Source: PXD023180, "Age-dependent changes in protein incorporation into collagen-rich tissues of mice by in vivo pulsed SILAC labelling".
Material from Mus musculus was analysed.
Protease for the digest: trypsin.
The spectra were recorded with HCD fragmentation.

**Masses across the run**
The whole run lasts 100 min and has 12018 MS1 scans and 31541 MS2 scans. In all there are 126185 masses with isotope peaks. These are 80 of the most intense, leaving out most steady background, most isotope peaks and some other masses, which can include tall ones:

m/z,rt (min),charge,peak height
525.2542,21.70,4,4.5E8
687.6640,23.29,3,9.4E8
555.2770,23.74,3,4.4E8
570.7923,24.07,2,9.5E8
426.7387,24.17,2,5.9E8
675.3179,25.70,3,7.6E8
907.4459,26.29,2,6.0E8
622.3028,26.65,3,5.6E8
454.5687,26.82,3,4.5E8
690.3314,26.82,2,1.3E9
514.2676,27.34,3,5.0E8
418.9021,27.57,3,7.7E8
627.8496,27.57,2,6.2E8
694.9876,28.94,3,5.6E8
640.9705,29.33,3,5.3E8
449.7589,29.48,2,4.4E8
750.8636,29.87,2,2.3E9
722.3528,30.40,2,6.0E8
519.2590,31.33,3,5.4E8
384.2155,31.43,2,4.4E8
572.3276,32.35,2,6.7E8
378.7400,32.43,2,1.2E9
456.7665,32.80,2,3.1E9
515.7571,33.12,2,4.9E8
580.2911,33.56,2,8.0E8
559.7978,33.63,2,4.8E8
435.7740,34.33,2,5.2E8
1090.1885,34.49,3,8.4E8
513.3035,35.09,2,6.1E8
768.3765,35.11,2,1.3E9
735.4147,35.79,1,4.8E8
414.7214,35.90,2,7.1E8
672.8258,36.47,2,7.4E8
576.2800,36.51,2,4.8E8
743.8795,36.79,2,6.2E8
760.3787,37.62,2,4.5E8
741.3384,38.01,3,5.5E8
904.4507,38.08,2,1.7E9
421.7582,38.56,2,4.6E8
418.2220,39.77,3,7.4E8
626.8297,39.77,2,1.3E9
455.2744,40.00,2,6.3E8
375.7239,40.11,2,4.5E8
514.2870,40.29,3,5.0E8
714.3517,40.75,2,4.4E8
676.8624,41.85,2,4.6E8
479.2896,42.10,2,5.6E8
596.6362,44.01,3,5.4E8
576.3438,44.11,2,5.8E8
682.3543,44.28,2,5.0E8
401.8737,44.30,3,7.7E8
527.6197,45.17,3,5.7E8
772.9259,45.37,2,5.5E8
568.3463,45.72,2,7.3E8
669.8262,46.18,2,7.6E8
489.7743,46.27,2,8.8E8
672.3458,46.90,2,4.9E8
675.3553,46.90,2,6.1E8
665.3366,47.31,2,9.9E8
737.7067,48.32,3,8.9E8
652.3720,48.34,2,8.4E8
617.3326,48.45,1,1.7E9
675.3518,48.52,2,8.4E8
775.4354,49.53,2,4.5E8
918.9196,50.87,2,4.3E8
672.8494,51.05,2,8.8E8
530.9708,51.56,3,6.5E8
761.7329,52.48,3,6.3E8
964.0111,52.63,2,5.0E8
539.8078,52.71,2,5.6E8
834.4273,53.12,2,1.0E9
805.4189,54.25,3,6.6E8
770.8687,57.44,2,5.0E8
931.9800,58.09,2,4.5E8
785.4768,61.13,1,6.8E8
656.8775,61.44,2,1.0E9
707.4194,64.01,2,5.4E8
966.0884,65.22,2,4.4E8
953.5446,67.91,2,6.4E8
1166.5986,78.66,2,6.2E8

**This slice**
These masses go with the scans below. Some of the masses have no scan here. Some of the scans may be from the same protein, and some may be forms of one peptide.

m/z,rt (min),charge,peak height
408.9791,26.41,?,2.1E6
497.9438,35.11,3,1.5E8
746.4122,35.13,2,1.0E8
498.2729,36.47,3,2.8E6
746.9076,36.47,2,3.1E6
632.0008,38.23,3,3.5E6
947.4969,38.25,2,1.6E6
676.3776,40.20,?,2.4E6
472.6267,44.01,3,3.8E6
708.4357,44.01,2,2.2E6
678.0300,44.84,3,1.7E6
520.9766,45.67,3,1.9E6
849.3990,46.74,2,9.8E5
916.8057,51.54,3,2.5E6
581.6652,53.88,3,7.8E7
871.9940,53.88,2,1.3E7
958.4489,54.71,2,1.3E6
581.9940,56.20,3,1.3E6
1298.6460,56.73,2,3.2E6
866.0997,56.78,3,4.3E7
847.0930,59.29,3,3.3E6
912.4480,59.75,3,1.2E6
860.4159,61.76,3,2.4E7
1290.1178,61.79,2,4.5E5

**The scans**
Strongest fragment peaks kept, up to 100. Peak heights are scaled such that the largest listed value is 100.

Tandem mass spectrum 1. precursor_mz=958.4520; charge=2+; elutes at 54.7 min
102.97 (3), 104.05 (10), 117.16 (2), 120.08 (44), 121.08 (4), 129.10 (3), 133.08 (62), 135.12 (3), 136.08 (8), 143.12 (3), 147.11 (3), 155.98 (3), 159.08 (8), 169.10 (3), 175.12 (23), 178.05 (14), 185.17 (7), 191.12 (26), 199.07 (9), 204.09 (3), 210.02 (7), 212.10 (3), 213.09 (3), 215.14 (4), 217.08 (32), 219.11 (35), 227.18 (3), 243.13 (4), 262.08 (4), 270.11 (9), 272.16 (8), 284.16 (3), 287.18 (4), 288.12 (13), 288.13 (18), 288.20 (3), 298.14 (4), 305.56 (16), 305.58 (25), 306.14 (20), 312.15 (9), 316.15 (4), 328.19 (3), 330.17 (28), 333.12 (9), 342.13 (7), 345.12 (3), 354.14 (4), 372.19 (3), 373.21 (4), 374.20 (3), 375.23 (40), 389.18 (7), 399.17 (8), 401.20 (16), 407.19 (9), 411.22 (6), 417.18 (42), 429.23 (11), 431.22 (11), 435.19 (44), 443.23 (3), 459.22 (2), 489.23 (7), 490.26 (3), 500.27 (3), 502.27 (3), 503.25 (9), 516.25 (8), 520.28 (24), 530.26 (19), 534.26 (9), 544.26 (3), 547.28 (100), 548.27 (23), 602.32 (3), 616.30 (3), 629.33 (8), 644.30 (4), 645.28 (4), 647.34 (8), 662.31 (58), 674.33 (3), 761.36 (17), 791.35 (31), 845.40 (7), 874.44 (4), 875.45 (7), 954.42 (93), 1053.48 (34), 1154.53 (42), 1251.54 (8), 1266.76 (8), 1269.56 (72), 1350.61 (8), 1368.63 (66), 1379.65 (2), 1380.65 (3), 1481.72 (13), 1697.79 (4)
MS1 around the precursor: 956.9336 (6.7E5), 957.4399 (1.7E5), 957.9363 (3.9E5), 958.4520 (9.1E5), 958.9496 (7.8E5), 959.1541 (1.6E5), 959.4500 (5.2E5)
Sequence: FASEIVDTVYEDGDSIR
Certainty: 99%
Fragment ions: 120.08 imm. F | 136.08 imm. Y | 159.08 int. AS | 175.12 y1 | 191.12 a2 | 199.07 int. SE-H2O | 215.14 int. EI-CO | 217.08 int. SE | 219.11 b2 | 243.13 int. EI | 270.11 int. ASE-H2O | 288.12 int. ASE | 288.13 b3-H2O | 288.20 y2 | 298.14 int. VDT-H2O | 306.14 b3 | 312.15 int. SEI-H2O | 316.15 int. VDT | 328.19 int. IVD | 330.17 int. SEI | 375.23 y3 | 401.20 int. ASEI | 407.19 a4 | 417.18 b4-H2O | 429.23 int. SEIV | 435.19 b4 | 490.26 y4 | 520.28 a5 | 530.26 b5-H2O | 547.28 y5 | 548.27 b5 | 629.33 b6-H2O | 644.30 y6-H2O | 645.28 y6-NH3 | 647.34 b6 | 662.31 y6 | 791.35 y7 | 845.40 b8-H2O | 954.42 y8 | 1053.48 y9 | 1154.53 y10 | 1251.54 y11-H2O | 1269.56 y11 | 1350.61 y12-H2O | 1368.63 y12 | 1481.72 y13 | 1697.79 y15

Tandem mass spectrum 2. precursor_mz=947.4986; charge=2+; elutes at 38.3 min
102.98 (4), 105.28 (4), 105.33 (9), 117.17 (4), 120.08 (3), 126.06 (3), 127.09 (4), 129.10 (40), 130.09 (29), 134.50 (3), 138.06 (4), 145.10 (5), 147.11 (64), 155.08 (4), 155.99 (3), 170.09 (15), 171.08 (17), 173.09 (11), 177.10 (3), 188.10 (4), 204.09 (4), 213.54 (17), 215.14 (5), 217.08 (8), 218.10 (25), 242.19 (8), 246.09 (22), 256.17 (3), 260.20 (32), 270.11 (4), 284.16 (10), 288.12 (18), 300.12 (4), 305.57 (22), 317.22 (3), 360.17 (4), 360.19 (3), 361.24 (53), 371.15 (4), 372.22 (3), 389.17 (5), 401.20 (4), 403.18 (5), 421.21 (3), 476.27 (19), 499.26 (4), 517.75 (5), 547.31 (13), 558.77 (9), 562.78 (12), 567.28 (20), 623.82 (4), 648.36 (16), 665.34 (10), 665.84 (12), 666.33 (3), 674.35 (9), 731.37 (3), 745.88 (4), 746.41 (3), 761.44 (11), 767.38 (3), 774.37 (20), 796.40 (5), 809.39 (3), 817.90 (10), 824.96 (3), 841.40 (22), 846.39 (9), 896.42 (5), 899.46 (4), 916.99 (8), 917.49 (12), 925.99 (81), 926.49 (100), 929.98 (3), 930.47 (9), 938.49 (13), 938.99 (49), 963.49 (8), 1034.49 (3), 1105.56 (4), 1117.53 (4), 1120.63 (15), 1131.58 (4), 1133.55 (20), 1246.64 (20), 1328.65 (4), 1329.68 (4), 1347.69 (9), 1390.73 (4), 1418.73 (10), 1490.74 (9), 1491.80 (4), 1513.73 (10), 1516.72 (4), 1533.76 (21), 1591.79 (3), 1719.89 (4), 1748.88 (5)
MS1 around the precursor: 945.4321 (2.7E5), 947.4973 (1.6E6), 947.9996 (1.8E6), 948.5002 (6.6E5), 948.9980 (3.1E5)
Sequence: NMR(cit)SQRPYVLTADTLK
Certainty: 85%
Alternatives: N(deam)MRSQRPYVLTADTLK (5%)
Positional isomers that this scan does not fully resolve.
Fragment ions, taking the likeliest candidate: 129.10 y1-H2O | 130.09 y1-NH3 | 145.10 int. TA-CO | 147.11 y1 | 155.08 int. TA-H2O | 173.09 int. TA | 215.14 int. LT | 217.08 int. DT | 218.10 a2 | 242.19 y2-H2O | 246.09 b2 | 260.20 y2 | 270.11 int. TAD-H2O | 288.12 int. TAD | 360.19 int. PYV | 361.24 y3 | 389.17 int. TADT | 401.20 int. LTAD | 403.18 b3 | 476.27 y4 | 517.75 b8++ | 547.31 y5 | 558.77 b9-NH3++ | 567.28 b9++ | 623.82 b10++ | 648.36 y6 | 665.34 b11-H2O++ | 665.84 b11-NH3++ | 666.33 b11-NH3++ iso1 | 674.35 b11++ | 746.41 y13++ | 761.44 y7 | 767.38 b13++ | 774.37 b6 | 809.39 b14-NH3++ | 817.90 b14++ | 824.96 y14++ | 938.49 precursor-H2O++ | 938.99 precursor-NH3++ | 1034.49 b8 | 1105.56 a9 | 1120.63 y10 | 1133.55 b9 | 1246.64 b10 | 1329.68 b11-H2O | 1347.69 b11 | 1390.73 a12 | 1418.73 b12 | 1491.80 y13 | 1516.72 b13-NH3 | 1533.76 b13

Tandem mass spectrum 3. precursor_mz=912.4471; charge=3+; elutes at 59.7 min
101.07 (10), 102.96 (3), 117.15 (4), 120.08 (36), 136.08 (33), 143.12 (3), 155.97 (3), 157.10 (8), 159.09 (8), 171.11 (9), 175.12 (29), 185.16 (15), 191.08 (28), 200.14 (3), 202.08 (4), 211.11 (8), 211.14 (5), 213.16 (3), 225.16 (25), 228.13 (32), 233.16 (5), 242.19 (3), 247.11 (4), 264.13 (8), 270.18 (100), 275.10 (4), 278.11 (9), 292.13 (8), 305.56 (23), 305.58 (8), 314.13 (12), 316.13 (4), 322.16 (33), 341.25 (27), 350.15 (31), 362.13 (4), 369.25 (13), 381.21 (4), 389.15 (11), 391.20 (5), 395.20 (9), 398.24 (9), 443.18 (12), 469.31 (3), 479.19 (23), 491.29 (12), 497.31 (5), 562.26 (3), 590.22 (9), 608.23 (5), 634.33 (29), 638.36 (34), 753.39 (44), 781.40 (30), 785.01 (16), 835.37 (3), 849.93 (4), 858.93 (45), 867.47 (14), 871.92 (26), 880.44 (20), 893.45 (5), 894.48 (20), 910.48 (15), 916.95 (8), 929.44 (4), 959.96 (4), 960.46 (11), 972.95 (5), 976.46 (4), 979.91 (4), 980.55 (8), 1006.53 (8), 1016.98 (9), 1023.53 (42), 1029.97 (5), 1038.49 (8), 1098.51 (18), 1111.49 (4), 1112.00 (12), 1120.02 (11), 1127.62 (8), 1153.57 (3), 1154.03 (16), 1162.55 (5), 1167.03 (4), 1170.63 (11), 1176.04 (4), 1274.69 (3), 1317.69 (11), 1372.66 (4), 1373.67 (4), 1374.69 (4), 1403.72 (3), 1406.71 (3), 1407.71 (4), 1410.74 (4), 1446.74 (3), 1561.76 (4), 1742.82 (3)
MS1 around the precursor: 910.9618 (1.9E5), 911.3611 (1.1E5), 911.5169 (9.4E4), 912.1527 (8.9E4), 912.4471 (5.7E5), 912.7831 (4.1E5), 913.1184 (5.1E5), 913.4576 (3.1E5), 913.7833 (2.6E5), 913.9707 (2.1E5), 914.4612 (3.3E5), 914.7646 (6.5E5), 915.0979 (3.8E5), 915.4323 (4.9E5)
Sequence: VGLVQYNSDPTDEFFLR(cit)DFSTKR
Certainty: 90%
Fragment ions: 101.07 imm. Q | 120.08 imm. F | 136.08 imm. Y | 143.12 int. GL-CO | 157.10 b2 | 171.11 int. GL | 175.12 y1 | 185.16 int. LV-CO | 200.14 int. VQ-CO | 202.08 int. NS | 213.16 int. LV | 228.13 int. VQ | 242.19 a3 | 264.13 int. QY-CO | 270.18 b3 | 278.11 int. YN | 292.13 int. QY | 314.13 int. DPT | 341.25 a4 | 369.25 b4 | 391.20 int. VQY | 398.24 int. GLVQ | 443.18 int. PTDE | 469.31 a5 | 491.29 y4 | 497.31 b5 | 638.36 y5 | 753.39 y6 | 871.92 y14-NH3++ | 880.44 y14++ | 893.45 y7-NH3 | 910.48 y7 | 929.44 y15-NH3++ | 972.95 y16-NH3++ | 976.46 b9 | 1006.53 y8-NH3 | 1029.97 y17-NH3++ | 1038.49 y17++ | 1120.02 y18++ | 1170.63 y9 | 1317.69 y10 | 1446.74 y11 | 1561.76 y12 | 1742.82 y14-NH3

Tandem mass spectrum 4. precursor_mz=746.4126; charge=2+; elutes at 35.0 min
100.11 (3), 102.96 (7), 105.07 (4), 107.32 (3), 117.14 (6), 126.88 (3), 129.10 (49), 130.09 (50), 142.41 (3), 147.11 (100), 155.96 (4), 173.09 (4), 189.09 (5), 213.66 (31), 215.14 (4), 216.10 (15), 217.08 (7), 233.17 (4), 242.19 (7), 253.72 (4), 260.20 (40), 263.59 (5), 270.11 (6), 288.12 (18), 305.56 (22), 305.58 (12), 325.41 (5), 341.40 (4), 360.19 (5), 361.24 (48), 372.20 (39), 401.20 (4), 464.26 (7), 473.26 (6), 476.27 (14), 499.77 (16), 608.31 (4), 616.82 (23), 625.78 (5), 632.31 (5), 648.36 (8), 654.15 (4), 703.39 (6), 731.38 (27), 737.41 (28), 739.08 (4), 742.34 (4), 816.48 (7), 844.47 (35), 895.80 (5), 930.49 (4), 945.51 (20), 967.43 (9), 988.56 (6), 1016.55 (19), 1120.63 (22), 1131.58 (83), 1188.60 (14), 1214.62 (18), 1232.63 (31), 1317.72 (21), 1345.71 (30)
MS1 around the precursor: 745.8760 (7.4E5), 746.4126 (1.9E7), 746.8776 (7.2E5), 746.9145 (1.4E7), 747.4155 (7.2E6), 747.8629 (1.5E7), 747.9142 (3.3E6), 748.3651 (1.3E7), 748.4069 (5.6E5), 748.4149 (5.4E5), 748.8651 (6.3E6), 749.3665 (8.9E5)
Against scan 2, this peptide measures about 402.17 Da lighter. Shared peaks include scan 2's y1, y2, y3, y4, y6 and y10. Moved by the same mass: scan 2's b6 to 372.20 (b3 here), b8 to 632.31 (b5 here), b9 to 731.38 (b6 here), b10 to 844.47 (b7 here), b11 to 945.51 (b8 here).
Sequence: SQRPYVLTADTLK
Certainty: 99%
Fragment ions: 129.10 y1-H2O | 130.09 y1-NH3 | 147.11 y1 | 173.09 int. TA | 189.09 int. DT-CO | 215.14 int. LT | 216.10 b2 | 217.08 int. DT | 242.19 y2-H2O | 260.20 y2 | 270.11 int. TAD-H2O | 288.12 int. TAD | 360.19 int. PYV | 361.24 y3 | 372.20 b3 | 401.20 int. LTAD | 464.26 b8-H2O++ | 473.26 b8++ | 476.27 y4 | 499.77 b9-H2O++ | 616.82 b11++ | 632.31 b5 | 648.36 y6 | 703.39 a6 | 731.38 b6 | 737.41 precursor-H2O++ | 816.48 a7 | 844.47 b7 | 945.51 b8 | 988.56 a9 | 1016.55 b9 | 1120.63 y10 | 1131.58 b10 | 1214.62 b11-H2O | 1232.63 b11 | 1317.72 a12 | 1345.71 b12

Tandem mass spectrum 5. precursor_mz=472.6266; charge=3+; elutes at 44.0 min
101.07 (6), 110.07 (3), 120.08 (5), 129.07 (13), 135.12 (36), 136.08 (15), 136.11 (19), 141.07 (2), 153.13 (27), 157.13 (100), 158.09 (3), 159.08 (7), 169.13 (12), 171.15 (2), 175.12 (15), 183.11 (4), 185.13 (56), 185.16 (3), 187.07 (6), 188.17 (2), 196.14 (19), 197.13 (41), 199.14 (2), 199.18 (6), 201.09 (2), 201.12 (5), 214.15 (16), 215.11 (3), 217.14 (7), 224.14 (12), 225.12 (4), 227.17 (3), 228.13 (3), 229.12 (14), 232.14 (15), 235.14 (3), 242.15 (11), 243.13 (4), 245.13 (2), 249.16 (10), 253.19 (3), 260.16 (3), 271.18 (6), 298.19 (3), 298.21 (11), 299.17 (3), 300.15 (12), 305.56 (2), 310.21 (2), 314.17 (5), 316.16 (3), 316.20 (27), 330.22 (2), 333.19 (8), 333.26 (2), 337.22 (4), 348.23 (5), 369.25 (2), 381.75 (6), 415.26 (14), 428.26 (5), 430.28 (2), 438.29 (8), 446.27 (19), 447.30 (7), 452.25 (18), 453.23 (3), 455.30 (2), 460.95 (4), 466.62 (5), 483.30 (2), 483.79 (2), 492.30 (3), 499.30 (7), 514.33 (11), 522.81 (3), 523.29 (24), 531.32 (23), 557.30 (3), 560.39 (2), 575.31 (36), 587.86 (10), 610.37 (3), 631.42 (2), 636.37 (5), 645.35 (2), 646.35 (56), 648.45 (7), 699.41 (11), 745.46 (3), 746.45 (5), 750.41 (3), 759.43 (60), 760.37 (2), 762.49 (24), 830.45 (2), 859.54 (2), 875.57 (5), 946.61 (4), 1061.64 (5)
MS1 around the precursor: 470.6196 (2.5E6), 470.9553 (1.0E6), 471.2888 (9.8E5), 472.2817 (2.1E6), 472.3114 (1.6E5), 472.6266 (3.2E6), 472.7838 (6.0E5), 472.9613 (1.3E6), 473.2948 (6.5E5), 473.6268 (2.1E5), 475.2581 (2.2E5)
Sequence: QIIDAINK(+6)VVYK(+6)
Certainty: 99%
Fragment ions: 101.07 a1 | 135.12 y1-H2O | 136.08 imm. Y | 136.11 y1-NH3 | 153.13 y1 | 214.15 a2 | 224.14 b2-H2O | 225.12 b2-NH3 | 242.15 b2 | 298.19 y2-H2O | 299.17 y2-NH3 | 300.15 int. IDA | 316.20 y2 | 333.26 int. K(+6)VV | 337.22 b3-H2O | 348.23 int. NK(+6)V | 381.75 y6++ | 415.26 y3 | 438.29 y7++ | 447.30 int. NK(+6)VV | 452.25 b4-H2O | 453.23 b4-NH3 | 466.62 precursor-H2O+++ | 492.30 b9-H2O++ | 514.33 y4 | 522.81 y9-NH3++ | 523.29 b5-H2O | 531.32 y9++ | 587.86 y10++ | 631.42 y5-NH3 | 636.37 b6-H2O | 648.45 y5 | 745.46 y6-NH3 | 750.41 b7-H2O | 762.49 y6 | 875.57 y7 | 946.61 y8 | 1061.64 y9

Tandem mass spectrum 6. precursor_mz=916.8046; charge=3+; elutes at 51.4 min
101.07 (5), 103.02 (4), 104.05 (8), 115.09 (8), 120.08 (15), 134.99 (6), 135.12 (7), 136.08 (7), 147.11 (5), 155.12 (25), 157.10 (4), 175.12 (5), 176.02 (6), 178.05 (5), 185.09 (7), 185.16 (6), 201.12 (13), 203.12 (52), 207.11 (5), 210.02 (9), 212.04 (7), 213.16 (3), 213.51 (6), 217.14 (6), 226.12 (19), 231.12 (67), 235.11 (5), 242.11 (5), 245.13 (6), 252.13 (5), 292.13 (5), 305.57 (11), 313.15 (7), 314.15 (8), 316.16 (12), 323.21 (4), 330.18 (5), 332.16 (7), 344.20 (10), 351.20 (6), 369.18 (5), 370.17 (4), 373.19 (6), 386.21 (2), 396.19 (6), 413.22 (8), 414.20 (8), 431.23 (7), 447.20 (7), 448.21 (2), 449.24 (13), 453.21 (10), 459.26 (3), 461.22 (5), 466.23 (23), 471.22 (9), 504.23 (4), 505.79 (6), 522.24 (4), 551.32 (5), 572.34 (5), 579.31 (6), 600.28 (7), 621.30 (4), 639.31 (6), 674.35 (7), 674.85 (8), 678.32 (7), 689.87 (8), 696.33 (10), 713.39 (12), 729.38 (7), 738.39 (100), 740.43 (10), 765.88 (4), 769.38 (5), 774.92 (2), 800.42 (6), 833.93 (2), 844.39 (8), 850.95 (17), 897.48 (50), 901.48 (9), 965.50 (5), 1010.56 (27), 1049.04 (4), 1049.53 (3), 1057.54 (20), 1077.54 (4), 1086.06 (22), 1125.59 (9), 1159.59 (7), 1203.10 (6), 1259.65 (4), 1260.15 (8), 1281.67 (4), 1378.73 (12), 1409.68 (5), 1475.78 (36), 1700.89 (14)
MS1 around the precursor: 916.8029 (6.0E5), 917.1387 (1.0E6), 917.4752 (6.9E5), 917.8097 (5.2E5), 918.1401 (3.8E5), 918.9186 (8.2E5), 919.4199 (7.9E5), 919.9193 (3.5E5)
Sequence: VMLSFGPSGATPQPPGVDLPSPSRPEK
Certainty: 99%
Fragment ions: 101.07 imm. Q | 104.05 imm. M | 120.08 imm. F | 147.11 y1 | 157.10 int. GV | 185.09 int. PS | 201.12 int. LS | 203.12 a2 | 207.11 int. SF-CO | 217.14 int. ML-CO | 226.12 int. PQ | 231.12 b2 | 235.11 int. SF | 242.11 int. GPS | 245.13 int. ML | 252.13 int. PPG | 292.13 int. SFG | 313.15 int. PSGA | 314.15 int. MLS-H2O | 332.16 int. MLS | 344.20 b3 | 351.20 int. PPGV | 369.18 int. PGVD | 413.22 b4-H2O | 414.20 int. PSGAT | 431.23 b4 | 449.24 y8++ | 466.23 int. PPGVD | 505.79 y9++ | 579.31 int. PPGVDL | 689.87 y13++ | 713.39 y6 | 729.38 y14-H2O++ | 738.39 y14++ | 800.42 y7 | 850.95 y16++ | 897.48 y8 | 901.48 y17++ | 965.50 y19++ | 1010.56 y9 | 1049.04 y21-NH3++ | 1049.53 y21-NH3++ iso1 | 1057.54 y21++ | 1077.54 y22-NH3++ | 1086.06 y22++ | 1125.59 y10 | 1159.59 y23++ | 1203.10 y24++ | 1259.65 y25++ | 1260.15 y25++ iso1 | 1281.67 y12 | 1378.73 y13 | 1475.78 y14 | 1700.89 y16

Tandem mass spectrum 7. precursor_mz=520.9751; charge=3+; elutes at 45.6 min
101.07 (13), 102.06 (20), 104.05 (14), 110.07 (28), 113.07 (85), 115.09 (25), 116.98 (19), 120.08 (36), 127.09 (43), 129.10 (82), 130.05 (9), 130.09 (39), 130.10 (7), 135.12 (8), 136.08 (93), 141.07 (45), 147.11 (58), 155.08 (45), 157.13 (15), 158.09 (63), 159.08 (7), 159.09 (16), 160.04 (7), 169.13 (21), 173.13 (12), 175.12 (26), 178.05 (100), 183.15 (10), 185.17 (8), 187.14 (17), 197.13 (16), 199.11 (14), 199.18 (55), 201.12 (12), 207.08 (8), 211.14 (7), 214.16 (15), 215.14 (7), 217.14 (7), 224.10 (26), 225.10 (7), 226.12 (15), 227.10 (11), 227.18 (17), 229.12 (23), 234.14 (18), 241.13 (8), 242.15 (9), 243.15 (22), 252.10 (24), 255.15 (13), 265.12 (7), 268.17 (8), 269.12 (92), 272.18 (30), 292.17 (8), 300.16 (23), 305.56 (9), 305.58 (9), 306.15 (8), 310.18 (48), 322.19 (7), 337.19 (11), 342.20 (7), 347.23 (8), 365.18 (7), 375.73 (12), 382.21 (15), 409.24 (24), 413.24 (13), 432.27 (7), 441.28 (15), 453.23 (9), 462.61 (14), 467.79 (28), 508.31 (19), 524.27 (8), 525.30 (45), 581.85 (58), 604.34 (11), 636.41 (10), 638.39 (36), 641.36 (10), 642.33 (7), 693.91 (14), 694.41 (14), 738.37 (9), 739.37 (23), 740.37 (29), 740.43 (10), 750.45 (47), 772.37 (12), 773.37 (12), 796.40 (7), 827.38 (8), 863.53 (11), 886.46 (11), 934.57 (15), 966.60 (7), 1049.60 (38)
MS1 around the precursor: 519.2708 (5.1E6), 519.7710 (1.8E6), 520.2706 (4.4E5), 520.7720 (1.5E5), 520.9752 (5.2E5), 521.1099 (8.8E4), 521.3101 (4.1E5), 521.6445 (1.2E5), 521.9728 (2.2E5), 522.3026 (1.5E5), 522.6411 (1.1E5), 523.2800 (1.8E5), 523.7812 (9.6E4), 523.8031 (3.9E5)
Sequence: R(cit)QIIDAINKVVYK
Certainty: 75%
Fragment ions: 101.07 imm. Q | 129.10 y1-H2O | 130.09 y1-NH3 | 130.10 a1 | 136.08 imm. Y | 147.11 y1 | 269.12 b2-NH3 | 292.17 y2-H2O | 300.16 int. IDA | 310.18 y2 | 342.20 int. IID | 375.73 y6++ | 382.21 b3-NH3 | 409.24 y3 | 413.24 int. IIDA | 432.27 y7++ | 441.28 int. NKVV | 467.79 y8++ | 508.31 y4 | 525.30 y9++ | 581.85 y10++ | 636.41 y5 | 638.39 y11++ | 693.91 y12-NH3++ | 694.41 y12-NH3++ iso1 | 750.45 y6 | 863.53 y7 | 934.57 y8 | 1049.60 y9

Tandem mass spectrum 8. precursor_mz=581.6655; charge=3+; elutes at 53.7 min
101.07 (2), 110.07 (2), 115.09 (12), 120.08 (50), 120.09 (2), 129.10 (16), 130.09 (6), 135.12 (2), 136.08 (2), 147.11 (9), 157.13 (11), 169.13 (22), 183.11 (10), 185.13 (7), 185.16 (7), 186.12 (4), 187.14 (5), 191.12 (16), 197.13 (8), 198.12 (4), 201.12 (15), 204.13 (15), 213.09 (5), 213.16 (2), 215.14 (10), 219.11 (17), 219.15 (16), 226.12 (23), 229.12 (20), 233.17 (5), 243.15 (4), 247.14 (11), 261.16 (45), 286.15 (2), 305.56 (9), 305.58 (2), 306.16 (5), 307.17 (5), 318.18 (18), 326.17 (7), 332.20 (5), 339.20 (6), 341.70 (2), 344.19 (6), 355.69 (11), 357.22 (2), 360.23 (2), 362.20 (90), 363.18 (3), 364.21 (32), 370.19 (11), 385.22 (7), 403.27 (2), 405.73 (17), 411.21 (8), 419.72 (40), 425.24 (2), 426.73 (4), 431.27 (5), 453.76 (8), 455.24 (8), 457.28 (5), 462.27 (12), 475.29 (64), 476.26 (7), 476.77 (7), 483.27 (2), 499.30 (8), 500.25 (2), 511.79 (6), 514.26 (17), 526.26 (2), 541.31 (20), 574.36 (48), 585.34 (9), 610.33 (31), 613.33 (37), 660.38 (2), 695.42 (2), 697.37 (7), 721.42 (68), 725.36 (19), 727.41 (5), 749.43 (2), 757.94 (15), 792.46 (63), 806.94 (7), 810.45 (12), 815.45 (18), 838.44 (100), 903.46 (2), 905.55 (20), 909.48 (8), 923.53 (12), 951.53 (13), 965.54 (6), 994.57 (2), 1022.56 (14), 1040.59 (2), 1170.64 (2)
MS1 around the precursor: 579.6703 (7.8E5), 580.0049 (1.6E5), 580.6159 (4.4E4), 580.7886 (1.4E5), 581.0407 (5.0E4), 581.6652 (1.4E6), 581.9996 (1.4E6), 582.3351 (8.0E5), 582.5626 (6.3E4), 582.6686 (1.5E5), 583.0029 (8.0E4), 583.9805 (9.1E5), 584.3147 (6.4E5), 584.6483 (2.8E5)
Sequence: LDERVPQIAFVITGGK
Certainty: 99%
Fragment ions: 101.07 imm. Q | 120.08 imm. F | 129.10 y1-H2O | 130.09 y1-NH3 | 147.11 y1 | 157.13 int. IA-CO | 169.13 int. VP-CO | 185.13 int. IA | 185.16 int. VI-CO | 186.12 y2-H2O | 187.14 int. IT-CO | 191.12 int. AF-CO | 197.13 int. VP | 198.12 int. PQ-CO | 201.12 a2 | 204.13 y2 | 213.16 int. VI | 215.14 int. IT | 219.11 int. AF | 219.15 int. FV-CO | 226.12 int. PQ | 229.12 b2 | 243.15 y3-H2O | 247.14 int. FV | 261.16 y3 | 286.15 int. ER | 307.17 b5++ | 318.18 int. AFV | 332.20 int. IAF | 339.20 int. PQI | 344.19 y4-H2O | 355.69 b6++ | 360.23 int. FVI | 362.20 y4 | 385.22 int. ERV | 411.21 b7-NH3++ | 419.72 b7++ | 431.27 int. IAFV | 457.28 y5-H2O | 475.29 y5 | 500.25 int. DERV | 511.79 b9++ | 514.26 b4 | 574.36 y6 | 585.34 a5 | 613.33 b5 | 721.42 y7 | 749.43 y14-NH3++ | 757.94 y14++ | 792.46 y8 | 806.94 y15-NH3++ | 810.45 a7 | 815.45 y15++ | 838.44 b7 | 905.55 y9 | 923.53 a8 | 951.53 b8 | 994.57 a9 | 1022.56 b9

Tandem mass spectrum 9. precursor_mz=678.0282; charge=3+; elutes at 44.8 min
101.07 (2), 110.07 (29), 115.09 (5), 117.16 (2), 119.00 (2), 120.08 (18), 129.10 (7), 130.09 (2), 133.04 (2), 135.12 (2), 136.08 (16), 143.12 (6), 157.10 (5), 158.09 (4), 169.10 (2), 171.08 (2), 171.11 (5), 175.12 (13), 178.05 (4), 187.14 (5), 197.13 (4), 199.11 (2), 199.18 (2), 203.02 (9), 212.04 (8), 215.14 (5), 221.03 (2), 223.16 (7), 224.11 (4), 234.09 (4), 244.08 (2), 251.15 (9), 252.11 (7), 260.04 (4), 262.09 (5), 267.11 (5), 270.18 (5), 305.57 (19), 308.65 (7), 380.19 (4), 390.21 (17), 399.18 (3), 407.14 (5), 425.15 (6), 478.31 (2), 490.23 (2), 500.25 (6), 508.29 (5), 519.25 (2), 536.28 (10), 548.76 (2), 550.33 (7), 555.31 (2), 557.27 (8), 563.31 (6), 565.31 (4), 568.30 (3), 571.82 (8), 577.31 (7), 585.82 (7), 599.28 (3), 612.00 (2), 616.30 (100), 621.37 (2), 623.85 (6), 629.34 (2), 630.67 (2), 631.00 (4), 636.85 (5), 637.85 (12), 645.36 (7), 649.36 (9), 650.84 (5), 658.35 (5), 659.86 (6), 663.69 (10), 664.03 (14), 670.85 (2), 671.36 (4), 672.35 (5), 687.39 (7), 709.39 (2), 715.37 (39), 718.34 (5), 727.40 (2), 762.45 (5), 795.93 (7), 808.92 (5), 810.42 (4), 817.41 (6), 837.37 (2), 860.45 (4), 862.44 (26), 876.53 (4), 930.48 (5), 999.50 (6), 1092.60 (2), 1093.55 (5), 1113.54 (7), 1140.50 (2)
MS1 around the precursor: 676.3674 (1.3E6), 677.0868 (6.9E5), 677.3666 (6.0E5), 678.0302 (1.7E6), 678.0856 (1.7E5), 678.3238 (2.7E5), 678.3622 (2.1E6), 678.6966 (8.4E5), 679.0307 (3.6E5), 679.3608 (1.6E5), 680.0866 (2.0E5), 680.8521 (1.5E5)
Sequence: VGIEHLLRN(deam)HFVPEAGSR
Certainty: 90%
Fragment ions: 110.07 imm. H | 120.08 imm. F | 129.10 a2 | 143.12 int. GI-CO | 157.10 b2 | 158.09 y1-NH3 | 171.11 int. GI | 175.12 y1 | 197.13 int. VP | 223.16 int. HL-CO | 251.15 int. HL | 267.11 int. EH | 270.18 b3 | 308.65 y6++ | 380.19 int. IEH | 390.21 y4 | 500.25 y9++ | 508.29 b9-H2O++ | 519.25 y5 | 536.28 b5 | 548.76 y10-H2O++ | 577.31 b10-NH3++ | 585.82 b10++ | 599.28 y6-NH3 | 616.30 y6 | 621.37 a6 | 649.36 b6 | 650.84 b11-NH3++ | 672.35 precursor-NH3+++ | 715.37 y7 | 762.45 b7 | 808.92 y14-NH3++ | 862.44 y8 | 999.50 y9

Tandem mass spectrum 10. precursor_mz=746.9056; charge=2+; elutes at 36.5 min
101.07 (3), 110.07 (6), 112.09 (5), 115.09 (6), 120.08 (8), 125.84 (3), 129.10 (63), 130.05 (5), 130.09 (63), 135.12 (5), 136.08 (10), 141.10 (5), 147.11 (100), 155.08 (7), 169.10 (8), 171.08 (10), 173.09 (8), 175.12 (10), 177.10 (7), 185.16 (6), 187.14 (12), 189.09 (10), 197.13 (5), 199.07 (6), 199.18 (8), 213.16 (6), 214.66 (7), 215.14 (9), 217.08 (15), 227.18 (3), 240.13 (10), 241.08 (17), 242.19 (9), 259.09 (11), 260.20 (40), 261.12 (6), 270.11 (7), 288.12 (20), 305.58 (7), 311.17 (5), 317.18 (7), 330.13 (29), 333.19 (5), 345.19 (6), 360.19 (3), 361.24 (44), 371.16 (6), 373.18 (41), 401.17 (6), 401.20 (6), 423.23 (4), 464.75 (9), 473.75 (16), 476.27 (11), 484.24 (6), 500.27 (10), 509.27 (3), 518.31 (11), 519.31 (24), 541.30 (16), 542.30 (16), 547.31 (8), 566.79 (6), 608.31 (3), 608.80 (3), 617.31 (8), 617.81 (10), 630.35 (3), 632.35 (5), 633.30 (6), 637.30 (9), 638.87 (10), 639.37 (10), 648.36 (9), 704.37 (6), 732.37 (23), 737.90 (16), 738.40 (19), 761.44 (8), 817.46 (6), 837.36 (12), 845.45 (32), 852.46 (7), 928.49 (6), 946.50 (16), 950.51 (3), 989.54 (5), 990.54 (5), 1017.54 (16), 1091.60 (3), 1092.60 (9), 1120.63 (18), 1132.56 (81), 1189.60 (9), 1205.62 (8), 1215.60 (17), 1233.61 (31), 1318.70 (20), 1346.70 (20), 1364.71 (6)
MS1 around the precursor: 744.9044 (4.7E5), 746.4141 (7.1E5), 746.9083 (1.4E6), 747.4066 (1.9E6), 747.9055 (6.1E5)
Compared with scan 4, this peptide measures about 0.99 Da heavier. The peaks in common include scan 4's y1, y2, y3, y4, y6 and y10. Moved by the same mass: that scan's b2 to 217.08, b3 to 373.18, b5 to 633.30, b6 to 732.37, b7 to 845.45.
Sequence: SQ(deam)RPYVLTADTLK
Certainty: 95%
Fragment ions: 112.09 imm. R-NH3 | 129.10 y1-H2O | 130.09 y1-NH3 | 136.08 imm. Y | 147.11 y1 | 155.08 int. TA-H2O | 173.09 int. TA | 185.16 int. VL-CO | 187.14 int. LT-CO | 189.09 a2 | 197.13 int. LT-H2O | 199.07 b2-H2O | 213.16 int. VL | 215.14 int. LT | 217.08 b2 | 242.19 y2-H2O | 260.20 y2 | 261.12 int. PY | 270.11 int. TAD-H2O | 288.12 int. TAD | 345.19 a3 | 360.19 int. PYV | 361.24 y3 | 373.18 b3 | 401.20 int. LTAD | 423.23 b7++ | 464.75 b8-H2O++ | 473.75 b8++ | 476.27 y4 | 500.27 b9-H2O++ | 509.27 b9++ | 547.31 y5 | 566.79 b10++ | 608.31 b11-H2O++ | 608.80 b11-H2O++ iso1 | 617.31 b11++ | 617.81 b11++ iso1 | 633.30 b5 | 638.87 y11++ | 639.37 y11++ iso1 | 648.36 y6 | 704.37 a6 | 732.37 b6 | 737.90 precursor-H2O++ | 738.40 precursor-H2O++ iso1 | 761.44 y7 | 817.46 a7 | 845.45 b7 | 928.49 b8-H2O | 946.50 b8 | 989.54 a9 | 990.54 a9 iso1 | 1017.54 b9 | 1120.63 y10 | 1132.56 b10 | 1205.62 a11 | 1215.60 b11-H2O | 1233.61 b11 | 1318.70 a12 | 1346.70 b12

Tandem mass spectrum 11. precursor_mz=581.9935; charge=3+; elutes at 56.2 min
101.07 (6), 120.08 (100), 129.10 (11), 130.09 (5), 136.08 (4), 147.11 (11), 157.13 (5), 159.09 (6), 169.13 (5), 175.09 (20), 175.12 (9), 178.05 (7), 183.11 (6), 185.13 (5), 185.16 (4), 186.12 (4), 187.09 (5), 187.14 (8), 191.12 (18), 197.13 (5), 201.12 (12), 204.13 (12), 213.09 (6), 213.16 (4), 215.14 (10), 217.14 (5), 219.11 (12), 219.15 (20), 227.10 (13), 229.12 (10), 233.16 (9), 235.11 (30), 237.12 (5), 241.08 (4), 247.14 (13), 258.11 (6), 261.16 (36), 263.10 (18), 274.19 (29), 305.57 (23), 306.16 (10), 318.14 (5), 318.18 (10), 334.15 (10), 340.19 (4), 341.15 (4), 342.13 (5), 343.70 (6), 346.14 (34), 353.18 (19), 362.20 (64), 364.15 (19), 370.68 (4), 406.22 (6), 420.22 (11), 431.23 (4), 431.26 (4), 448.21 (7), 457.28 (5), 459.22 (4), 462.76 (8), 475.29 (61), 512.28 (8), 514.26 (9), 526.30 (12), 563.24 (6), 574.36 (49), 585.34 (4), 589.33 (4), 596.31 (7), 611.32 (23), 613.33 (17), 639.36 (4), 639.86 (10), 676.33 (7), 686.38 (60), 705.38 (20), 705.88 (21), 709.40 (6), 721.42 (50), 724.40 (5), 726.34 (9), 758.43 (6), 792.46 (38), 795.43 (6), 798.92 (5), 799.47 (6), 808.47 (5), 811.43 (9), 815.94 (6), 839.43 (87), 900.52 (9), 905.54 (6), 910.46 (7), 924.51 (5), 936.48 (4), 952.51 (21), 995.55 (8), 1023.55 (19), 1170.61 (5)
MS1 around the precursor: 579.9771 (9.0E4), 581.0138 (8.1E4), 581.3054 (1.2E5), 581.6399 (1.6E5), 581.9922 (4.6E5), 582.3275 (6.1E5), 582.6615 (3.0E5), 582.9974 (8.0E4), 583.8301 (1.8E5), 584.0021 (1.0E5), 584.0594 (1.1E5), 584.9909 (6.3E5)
Relative to scan 8, this peptide measures about 0.98 Da heavier. The peaks in common include that scan's y2, y3, y4, y5, y6, y7, y8 and y9. Shifted by that mass, divided by the ion's charge: that scan's b7 to 839.43, b7++ to 420.22, b8 to 952.51, b9 to 1023.55, b9++ to 512.28.
Sequence: LDERVPQ(deam)IAFVITGGK
Certainty: 98%
Fragment ions: 120.08 imm. F | 129.10 y1-H2O | 130.09 y1-NH3 | 147.11 y1 | 157.13 int. IA-CO | 169.13 int. VP-CO | 185.13 int. IA | 185.16 int. VI-CO | 186.12 y2-H2O | 187.14 int. IT-CO | 191.12 int. AF-CO | 197.13 int. VP | 201.12 a2 | 204.13 y2 | 213.16 int. VI | 215.14 int. IT | 219.11 int. AF | 219.15 int. FV-CO | 227.10 int. PQ(deam) | 229.12 b2 | 247.14 int. FV | 261.16 y3 | 318.18 int. AFV | 340.19 int. PQ(deam)I | 362.20 y4 | 420.22 b7++ | 431.26 int. IAFV | 457.28 y5-H2O | 475.29 y5 | 512.28 b9++ | 514.26 b4 | 574.36 y6 | 585.34 a5 | 613.33 b5 | 721.42 y7 | 758.43 y14++ | 792.46 y8 | 811.43 a7 | 815.94 y15++ | 839.43 b7 | 905.54 y9 | 924.51 a8 | 952.51 b8 | 995.55 a9 | 1023.55 b9 | 1170.61 b10

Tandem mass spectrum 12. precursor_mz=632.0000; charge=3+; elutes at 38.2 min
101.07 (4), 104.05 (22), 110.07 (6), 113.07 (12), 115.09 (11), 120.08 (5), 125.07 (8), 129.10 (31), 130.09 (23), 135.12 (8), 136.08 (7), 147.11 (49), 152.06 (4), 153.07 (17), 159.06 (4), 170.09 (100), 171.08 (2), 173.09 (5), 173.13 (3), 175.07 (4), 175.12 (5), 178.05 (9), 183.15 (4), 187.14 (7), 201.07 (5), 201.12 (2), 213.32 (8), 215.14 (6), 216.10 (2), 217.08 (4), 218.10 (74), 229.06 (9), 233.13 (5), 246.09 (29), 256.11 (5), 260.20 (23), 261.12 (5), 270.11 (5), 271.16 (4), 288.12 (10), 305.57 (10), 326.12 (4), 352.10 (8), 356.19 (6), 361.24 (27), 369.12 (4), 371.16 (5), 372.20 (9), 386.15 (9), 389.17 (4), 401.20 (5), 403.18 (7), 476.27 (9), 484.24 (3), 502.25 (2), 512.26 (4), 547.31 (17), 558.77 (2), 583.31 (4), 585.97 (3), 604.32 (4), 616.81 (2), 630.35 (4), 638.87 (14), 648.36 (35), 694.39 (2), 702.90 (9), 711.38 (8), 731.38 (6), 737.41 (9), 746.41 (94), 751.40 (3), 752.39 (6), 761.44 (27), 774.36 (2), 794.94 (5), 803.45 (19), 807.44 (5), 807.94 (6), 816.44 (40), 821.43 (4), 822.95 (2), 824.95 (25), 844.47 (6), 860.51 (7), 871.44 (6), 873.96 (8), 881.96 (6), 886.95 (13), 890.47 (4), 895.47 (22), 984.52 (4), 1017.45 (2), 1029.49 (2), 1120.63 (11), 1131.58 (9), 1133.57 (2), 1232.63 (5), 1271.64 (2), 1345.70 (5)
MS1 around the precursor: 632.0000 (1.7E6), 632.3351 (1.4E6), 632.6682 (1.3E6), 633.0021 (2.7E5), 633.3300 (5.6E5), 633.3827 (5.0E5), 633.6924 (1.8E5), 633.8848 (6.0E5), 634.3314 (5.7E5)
Same neutral mass as scan 2, at another charge and at about the same time. Recurring here: scan 2's y3, y4, y5, y6, y7, y10, y13++ and y14++.
Sequence: NMR(cit)SQRPYVLTADTLK
Certainty: 90%
Fragment ions: 101.07 imm. Q | 104.05 imm. M | 129.10 y1-H2O | 130.09 y1-NH3 | 136.08 imm. Y | 147.11 y1 | 173.09 int. TA | 187.14 int. LT-CO | 215.14 int. LT | 216.10 int. SQ | 217.08 int. DT | 218.10 a2 | 229.06 b2-NH3 | 233.13 int. PY-CO | 246.09 b2 | 260.20 y2 | 261.12 int. PY | 270.11 int. TAD-H2O | 288.12 int. TAD | 361.24 y3 | 372.20 int. SQR | 386.15 b3-NH3 | 389.17 int. TADT | 401.20 int. LTAD | 403.18 b3 | 476.27 y4 | 547.31 y5 | 558.77 b9-NH3++ | 630.35 y6-H2O | 638.87 y11++ | 648.36 y6 | 702.90 y12++ | 737.41 y13-H2O++ | 746.41 y13++ | 761.44 y7 | 774.36 b6 | 816.44 y14-NH3++ | 824.95 y14++ | 860.51 y8 | 881.96 y15-NH3++ | 890.47 y15++ | 1017.45 b8-NH3 | 1120.63 y10

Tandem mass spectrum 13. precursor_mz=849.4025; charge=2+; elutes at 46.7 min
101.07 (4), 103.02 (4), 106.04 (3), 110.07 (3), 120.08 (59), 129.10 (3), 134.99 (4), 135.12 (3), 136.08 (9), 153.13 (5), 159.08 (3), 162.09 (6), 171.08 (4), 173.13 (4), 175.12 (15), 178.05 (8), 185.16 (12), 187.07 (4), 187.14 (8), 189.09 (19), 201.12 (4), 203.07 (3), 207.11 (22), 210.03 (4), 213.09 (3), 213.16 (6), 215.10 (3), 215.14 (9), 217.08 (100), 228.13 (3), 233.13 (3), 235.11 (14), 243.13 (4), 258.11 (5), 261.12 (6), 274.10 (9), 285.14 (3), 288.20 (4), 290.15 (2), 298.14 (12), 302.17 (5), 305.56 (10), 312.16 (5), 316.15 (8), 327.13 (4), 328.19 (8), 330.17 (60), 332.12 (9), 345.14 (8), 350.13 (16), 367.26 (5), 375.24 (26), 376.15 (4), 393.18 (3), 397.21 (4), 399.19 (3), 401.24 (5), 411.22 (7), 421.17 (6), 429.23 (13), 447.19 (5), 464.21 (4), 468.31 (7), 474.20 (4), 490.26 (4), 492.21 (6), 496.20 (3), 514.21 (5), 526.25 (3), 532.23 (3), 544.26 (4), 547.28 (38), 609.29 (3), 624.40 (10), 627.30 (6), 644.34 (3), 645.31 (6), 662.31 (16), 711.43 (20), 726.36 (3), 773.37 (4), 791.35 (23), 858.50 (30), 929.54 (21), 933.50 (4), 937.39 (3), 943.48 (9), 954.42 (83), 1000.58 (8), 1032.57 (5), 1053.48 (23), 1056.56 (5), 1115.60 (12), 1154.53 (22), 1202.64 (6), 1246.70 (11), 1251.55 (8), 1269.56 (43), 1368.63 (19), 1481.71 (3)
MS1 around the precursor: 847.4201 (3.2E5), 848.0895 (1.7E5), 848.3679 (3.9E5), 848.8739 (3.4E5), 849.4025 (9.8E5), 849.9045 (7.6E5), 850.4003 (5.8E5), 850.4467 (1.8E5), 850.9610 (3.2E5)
Relative to scan 1, this peptide measures about 218.10 Da lighter. Recurring here: scan 1's y6, y7, y8, y9, y10, y11, y12 and y13. Shifted by that mass: scan 1's b4 to 217.08 (b2 here), b6 to 429.23 (b4 here).
Sequence: SEIVDTVYEDGDSIR
Certainty: 90%
Fragment ions: 136.08 imm. Y | 173.13 int. TV-CO | 175.12 y1 | 185.16 int. IV-CO | 189.09 a2 | 201.12 int. TV | 203.07 int. DS | 213.16 int. IV | 215.10 int. VD | 215.14 int. EI-CO | 217.08 b2 | 243.13 int. EI | 288.20 y2 | 298.14 int. VDT-H2O | 302.17 a3 | 312.16 b3-H2O | 316.15 int. VDT | 328.19 int. IVD | 330.17 b3 | 375.24 y3 | 401.24 a4 | 411.22 b4-H2O | 429.23 b4 | 490.26 y4 | 526.25 b5-H2O | 544.26 b5 | 547.28 y5 | 627.30 b6-H2O | 645.31 b6 | 662.31 y6 | 726.36 b7-H2O | 791.35 y7 | 937.39 y8-NH3 | 954.42 y8 | 1053.48 y9 | 1154.53 y10 | 1251.55 y11-H2O | 1269.56 y11 | 1368.63 y12 | 1481.71 y13

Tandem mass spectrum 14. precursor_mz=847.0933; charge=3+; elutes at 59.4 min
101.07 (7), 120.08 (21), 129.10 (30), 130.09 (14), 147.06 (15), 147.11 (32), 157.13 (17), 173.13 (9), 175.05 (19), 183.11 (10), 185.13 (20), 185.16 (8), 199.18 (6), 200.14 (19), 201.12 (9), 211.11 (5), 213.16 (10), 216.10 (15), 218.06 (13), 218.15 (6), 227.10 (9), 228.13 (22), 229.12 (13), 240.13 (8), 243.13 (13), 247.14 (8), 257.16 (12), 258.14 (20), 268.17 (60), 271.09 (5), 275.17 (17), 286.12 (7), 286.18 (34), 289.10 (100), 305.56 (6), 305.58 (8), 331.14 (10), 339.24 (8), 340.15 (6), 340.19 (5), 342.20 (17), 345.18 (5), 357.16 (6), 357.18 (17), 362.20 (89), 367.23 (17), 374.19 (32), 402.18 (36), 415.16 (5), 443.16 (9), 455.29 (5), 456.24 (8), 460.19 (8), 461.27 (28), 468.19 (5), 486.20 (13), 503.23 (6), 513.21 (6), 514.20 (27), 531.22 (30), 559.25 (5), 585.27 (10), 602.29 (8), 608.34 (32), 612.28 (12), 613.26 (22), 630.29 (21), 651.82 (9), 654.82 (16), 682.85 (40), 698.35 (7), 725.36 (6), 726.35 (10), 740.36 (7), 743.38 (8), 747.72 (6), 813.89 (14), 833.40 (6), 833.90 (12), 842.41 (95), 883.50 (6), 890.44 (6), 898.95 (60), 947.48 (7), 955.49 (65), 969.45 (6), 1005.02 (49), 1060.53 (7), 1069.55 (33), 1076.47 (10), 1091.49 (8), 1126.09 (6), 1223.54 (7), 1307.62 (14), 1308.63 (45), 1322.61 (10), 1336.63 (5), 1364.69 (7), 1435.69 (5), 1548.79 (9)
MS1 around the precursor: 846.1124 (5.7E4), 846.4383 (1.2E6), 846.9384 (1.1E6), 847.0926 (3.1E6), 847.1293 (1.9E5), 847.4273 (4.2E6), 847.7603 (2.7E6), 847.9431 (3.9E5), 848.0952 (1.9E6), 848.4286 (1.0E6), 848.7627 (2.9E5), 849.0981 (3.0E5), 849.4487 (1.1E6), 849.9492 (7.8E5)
Sequence: ACNLEVILGFDGSRDQNVFVSQK
Certainty: 99%
Fragment ions: 101.07 imm. Q | 120.08 imm. F | 129.10 y1-H2O | 130.09 y1-NH3 | 147.06 a2 | 147.11 y1 | 175.05 b2 | 185.16 int. VI-CO | 200.14 int. NL-CO | 201.12 int. EV-CO | 211.11 int. EV-H2O | 213.16 int. VI | 216.10 int. SQ | 218.06 int. CN | 228.13 int. NL | 229.12 int. EV | 243.13 int. LE | 247.14 int. VF | 257.16 y2-H2O | 258.14 y2-NH3 | 271.09 b3-H2O | 275.17 y2 | 289.10 b3 | 331.14 int. CNL | 342.20 int. LEV | 345.18 y3-NH3 | 357.18 int. NLE | 362.20 y3 | 374.19 a4 | 402.18 b4 | 455.29 int. LEVI | 456.24 int. NLEV | 460.19 int. CNLE | 461.27 y4 | 503.23 a5 | 513.21 b5-H2O | 514.20 b5-NH3 | 531.22 b5 | 602.29 a6 | 608.34 y5 | 612.28 b6-H2O | 613.26 b6-NH3 | 630.29 b6 | 682.85 y12++ | 725.36 b7-H2O | 726.35 b7-NH3 | 740.36 y13++ | 743.38 b7 | 813.89 y14++ | 833.40 y15-H2O++ | 833.90 y15-NH3++ | 842.41 y15++ | 890.44 y16-NH3++ | 898.95 y16++ | 955.49 y17++ | 1005.02 y18++ | 1069.55 y19++ | 1126.09 y20++ | 1364.69 y12

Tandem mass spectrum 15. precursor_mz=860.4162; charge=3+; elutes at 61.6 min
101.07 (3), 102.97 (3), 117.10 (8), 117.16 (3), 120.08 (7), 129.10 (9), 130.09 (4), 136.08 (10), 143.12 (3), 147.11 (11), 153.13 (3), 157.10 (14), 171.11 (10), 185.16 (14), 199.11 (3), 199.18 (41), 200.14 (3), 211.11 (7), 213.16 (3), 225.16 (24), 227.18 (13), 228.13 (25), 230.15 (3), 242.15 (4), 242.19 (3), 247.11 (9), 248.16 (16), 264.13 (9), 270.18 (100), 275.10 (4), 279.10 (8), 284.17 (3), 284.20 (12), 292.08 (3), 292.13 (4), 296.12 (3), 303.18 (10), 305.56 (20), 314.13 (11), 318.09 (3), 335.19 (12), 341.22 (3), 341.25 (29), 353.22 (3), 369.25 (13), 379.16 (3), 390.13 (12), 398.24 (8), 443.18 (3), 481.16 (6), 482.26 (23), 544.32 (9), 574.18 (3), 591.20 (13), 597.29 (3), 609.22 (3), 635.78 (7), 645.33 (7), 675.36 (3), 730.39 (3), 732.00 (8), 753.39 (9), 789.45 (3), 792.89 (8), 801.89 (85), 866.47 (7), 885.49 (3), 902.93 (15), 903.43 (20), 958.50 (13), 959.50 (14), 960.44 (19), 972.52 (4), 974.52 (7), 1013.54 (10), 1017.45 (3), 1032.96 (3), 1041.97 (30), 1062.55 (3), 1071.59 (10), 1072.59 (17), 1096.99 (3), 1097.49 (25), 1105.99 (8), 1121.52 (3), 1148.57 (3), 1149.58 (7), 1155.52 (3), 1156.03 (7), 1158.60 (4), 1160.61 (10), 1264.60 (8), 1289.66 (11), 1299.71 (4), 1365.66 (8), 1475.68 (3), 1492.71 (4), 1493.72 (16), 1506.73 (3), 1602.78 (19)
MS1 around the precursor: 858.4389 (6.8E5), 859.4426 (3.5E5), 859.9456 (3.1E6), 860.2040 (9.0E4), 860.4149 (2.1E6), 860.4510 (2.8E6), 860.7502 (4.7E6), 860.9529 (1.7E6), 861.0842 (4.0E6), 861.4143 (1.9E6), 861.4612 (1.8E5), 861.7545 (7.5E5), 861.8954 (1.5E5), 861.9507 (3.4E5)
Against scan 3, the neutral mass is about 156.09 Da lighter. The peaks in common include scan 3's b2, b3 and b4. Moved by the same mass, divided by the ion's charge: that scan's y4 to 335.19 (y3 here), y5 to 482.26 (y4 here), y6 to 597.29 (y5 here), y17++ to 960.44 (y16++ here), y18++ to 1041.97 (y17++ here).
Sequence: VGLVQYN(deam)SDPTDEFFLRDFSTK
Certainty: 90%
Fragment ions: 101.07 imm. Q | 120.08 imm. F | 129.10 a2 | 130.09 y1-NH3 | 136.08 imm. Y | 143.12 int. GL-CO | 147.11 y1 | 157.10 b2 | 171.11 int. GL | 185.16 int. LV-CO | 199.11 int. PT | 200.14 int. VQ-CO | 213.16 int. LV | 228.13 int. VQ | 230.15 y2-H2O | 242.19 a3 | 248.16 y2 | 264.13 int. QY-CO | 270.18 b3 | 279.10 int. YN(deam) | 292.13 int. QY | 296.12 int. DPT-H2O | 314.13 int. DPT | 318.09 int. N(deam)SD | 335.19 y3 | 341.22 int. LVQ | 341.25 a4 | 369.25 b4 | 398.24 int. GLVQ | 443.18 int. PTDE | 481.16 int. YN(deam)SD | 482.26 y4 | 597.29 y5 | 645.33 y10++ | 753.39 y6 | 792.89 y13-H2O++ | 801.89 y13++ | 866.47 y7 | 902.93 y15++ | 903.43 y15++ iso1 | 960.44 y16++ | 1013.54 y8 | 1032.96 y17-H2O++ | 1041.97 y17++ | 1096.99 y18-H2O++ | 1097.49 y18-NH3++ | 1105.99 y18++ | 1155.52 y19++ | 1156.03 y19++ iso1 | 1160.61 y9 | 1289.66 y10 | 1602.78 y13

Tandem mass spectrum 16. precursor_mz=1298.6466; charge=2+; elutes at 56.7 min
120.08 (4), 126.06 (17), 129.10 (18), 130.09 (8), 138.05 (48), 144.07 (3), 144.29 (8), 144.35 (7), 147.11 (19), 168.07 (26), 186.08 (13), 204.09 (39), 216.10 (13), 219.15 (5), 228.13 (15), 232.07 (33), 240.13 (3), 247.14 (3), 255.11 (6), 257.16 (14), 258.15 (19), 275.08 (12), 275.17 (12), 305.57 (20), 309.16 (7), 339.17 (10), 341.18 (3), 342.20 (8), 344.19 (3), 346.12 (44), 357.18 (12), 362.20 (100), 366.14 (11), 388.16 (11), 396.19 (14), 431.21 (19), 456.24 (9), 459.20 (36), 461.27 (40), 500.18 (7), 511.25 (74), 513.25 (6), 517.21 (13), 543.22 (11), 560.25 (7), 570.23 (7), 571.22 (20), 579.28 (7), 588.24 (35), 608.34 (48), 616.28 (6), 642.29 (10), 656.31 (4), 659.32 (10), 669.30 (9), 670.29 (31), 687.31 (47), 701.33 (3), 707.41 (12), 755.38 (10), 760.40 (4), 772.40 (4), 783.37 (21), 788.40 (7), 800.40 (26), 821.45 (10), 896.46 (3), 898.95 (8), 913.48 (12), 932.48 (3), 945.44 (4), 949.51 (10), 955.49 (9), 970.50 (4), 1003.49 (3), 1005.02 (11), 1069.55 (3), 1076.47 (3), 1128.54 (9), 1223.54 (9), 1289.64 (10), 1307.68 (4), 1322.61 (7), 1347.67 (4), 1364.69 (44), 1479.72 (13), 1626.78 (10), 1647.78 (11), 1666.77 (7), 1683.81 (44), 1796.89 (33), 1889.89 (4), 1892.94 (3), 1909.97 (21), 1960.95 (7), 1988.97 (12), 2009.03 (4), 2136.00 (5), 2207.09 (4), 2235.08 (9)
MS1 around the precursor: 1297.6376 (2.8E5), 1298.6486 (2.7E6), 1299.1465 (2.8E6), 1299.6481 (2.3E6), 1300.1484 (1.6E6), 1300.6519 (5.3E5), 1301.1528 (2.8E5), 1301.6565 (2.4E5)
Against scan 14, the neutral mass is about 57.02 Da heavier. Shared peaks include that scan's y3, y4, y5, y12, y16++, y17++, y18++ and y19++. Moved by the same mass: that scan's b2 to 232.07, b3 to 346.12, b4 to 459.20, b5 to 588.24, b6 to 687.31.
Sequence: AC(cam)NLEVILGFDGSRDQNVFVSQK
Certainty: 99%
Fragment ions: 120.08 imm. F | 129.10 y1-H2O | 130.09 y1-NH3 | 147.11 y1 | 216.10 int. SQ | 219.15 int. VF-CO | 228.13 int. NL | 232.07 b2 | 247.14 int. VF | 257.16 y2-H2O | 258.15 y2-NH3 | 275.08 int. C(cam)N | 275.17 y2 | 339.17 int. NLE-H2O | 342.20 int. LEV | 344.19 y3-H2O | 346.12 b3 | 357.18 int. NLE | 362.20 y3 | 388.16 int. C(cam)NL | 431.21 a4 | 456.24 int. NLEV | 459.20 b4 | 461.27 y4 | 517.21 int. C(cam)NLE | 560.25 a5 | 570.23 b5-H2O | 571.22 b5-NH3 | 588.24 b5 | 608.34 y5 | 659.32 a6 | 669.30 b6-H2O | 670.29 b6-NH3 | 687.31 b6 | 707.41 y6 | 772.40 a7 | 783.37 b7-NH3 | 800.40 b7 | 821.45 y7 | 896.46 b8-NH3 | 898.95 y16++ | 913.48 b8 | 932.48 y8-NH3 | 945.44 b17++ | 949.51 y8 | 955.49 y17++ | 970.50 b9 | 1005.02 y18++ | 1069.55 y19++ | 1307.68 y11 | 1347.67 y12-NH3 | 1364.69 y12 | 1479.72 y13 | 1626.78 y14 | 1647.78 b15 | 1666.77 y15-NH3 | 1683.81 y15 | 1796.89 y16 | 1889.89 b17 | 1892.94 y17-NH3 | 1909.97 y17 | 2009.03 y18 | 2207.09 a20 | 2235.08 b20

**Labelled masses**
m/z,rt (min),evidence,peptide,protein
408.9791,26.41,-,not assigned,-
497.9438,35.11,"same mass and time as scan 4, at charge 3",SQRPYVLTADTLK,Col6a3
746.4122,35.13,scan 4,SQRPYVLTADTLK,Col6a3
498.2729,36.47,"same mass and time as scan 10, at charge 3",SQ(deam)RPYVLTADTLK,Col6a3
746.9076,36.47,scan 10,SQ(deam)RPYVLTADTLK,Col6a3
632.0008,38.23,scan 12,NMR(cit)SQRPYVLTADTLK,Col6a3
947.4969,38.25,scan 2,NMR(cit)SQRPYVLTADTLK (site uncertain),Col6a3
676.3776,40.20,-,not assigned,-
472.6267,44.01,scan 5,QIIDAINK(+6)VVYK(+6),Col6a3
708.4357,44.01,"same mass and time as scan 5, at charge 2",QIIDAINK(+6)VVYK(+6),Col6a3
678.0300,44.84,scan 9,VGIEHLLRN(deam)HFVPEAGSR,Col6a3
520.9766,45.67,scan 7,R(cit)QIIDAINKVVYK (uncertain),"Col6a3, if the peptide is right"
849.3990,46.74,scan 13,SEIVDTVYEDGDSIR,Col6a3
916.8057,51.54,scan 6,VMLSFGPSGATPQPPGVDLPSPSRPEK,Col6a3
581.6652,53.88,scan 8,LDERVPQIAFVITGGK,Col6a3
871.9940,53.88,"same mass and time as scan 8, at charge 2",LDERVPQIAFVITGGK,Col6a3
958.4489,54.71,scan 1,FASEIVDTVYEDGDSIR,Col6a3
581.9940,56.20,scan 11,LDERVPQ(deam)IAFVITGGK,Col6a3
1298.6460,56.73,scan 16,AC(cam)NLEVILGFDGSRDQNVFVSQK,Col6a3
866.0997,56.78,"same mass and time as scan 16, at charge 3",AC(cam)NLEVILGFDGSRDQNVFVSQK,Col6a3
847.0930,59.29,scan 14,ACNLEVILGFDGSRDQNVFVSQK,Col6a3
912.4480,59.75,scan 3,VGLVQYNSDPTDEFFLR(cit)DFSTKR,Col6a3
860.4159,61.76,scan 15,VGLVQYN(deam)SDPTDEFFLRDFSTK,Col6a3
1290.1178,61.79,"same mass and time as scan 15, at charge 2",VGLVQYN(deam)SDPTDEFFLRDFSTK,Col6a3

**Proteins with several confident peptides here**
- Scans 1, 2, 3, 4, 5, 6, 8, 9, 10, 11, 12, 13, 14, 15 and 16: 11 peptides of Collagen alpha-3(VI) chain (Col6a3, E9PWQ3). These scans cover residues 1606-1632, 1658-1709, 1718-1751, 1831-1853 and 1913-1928 of its 3284 residues. Scan 7 may belong here too.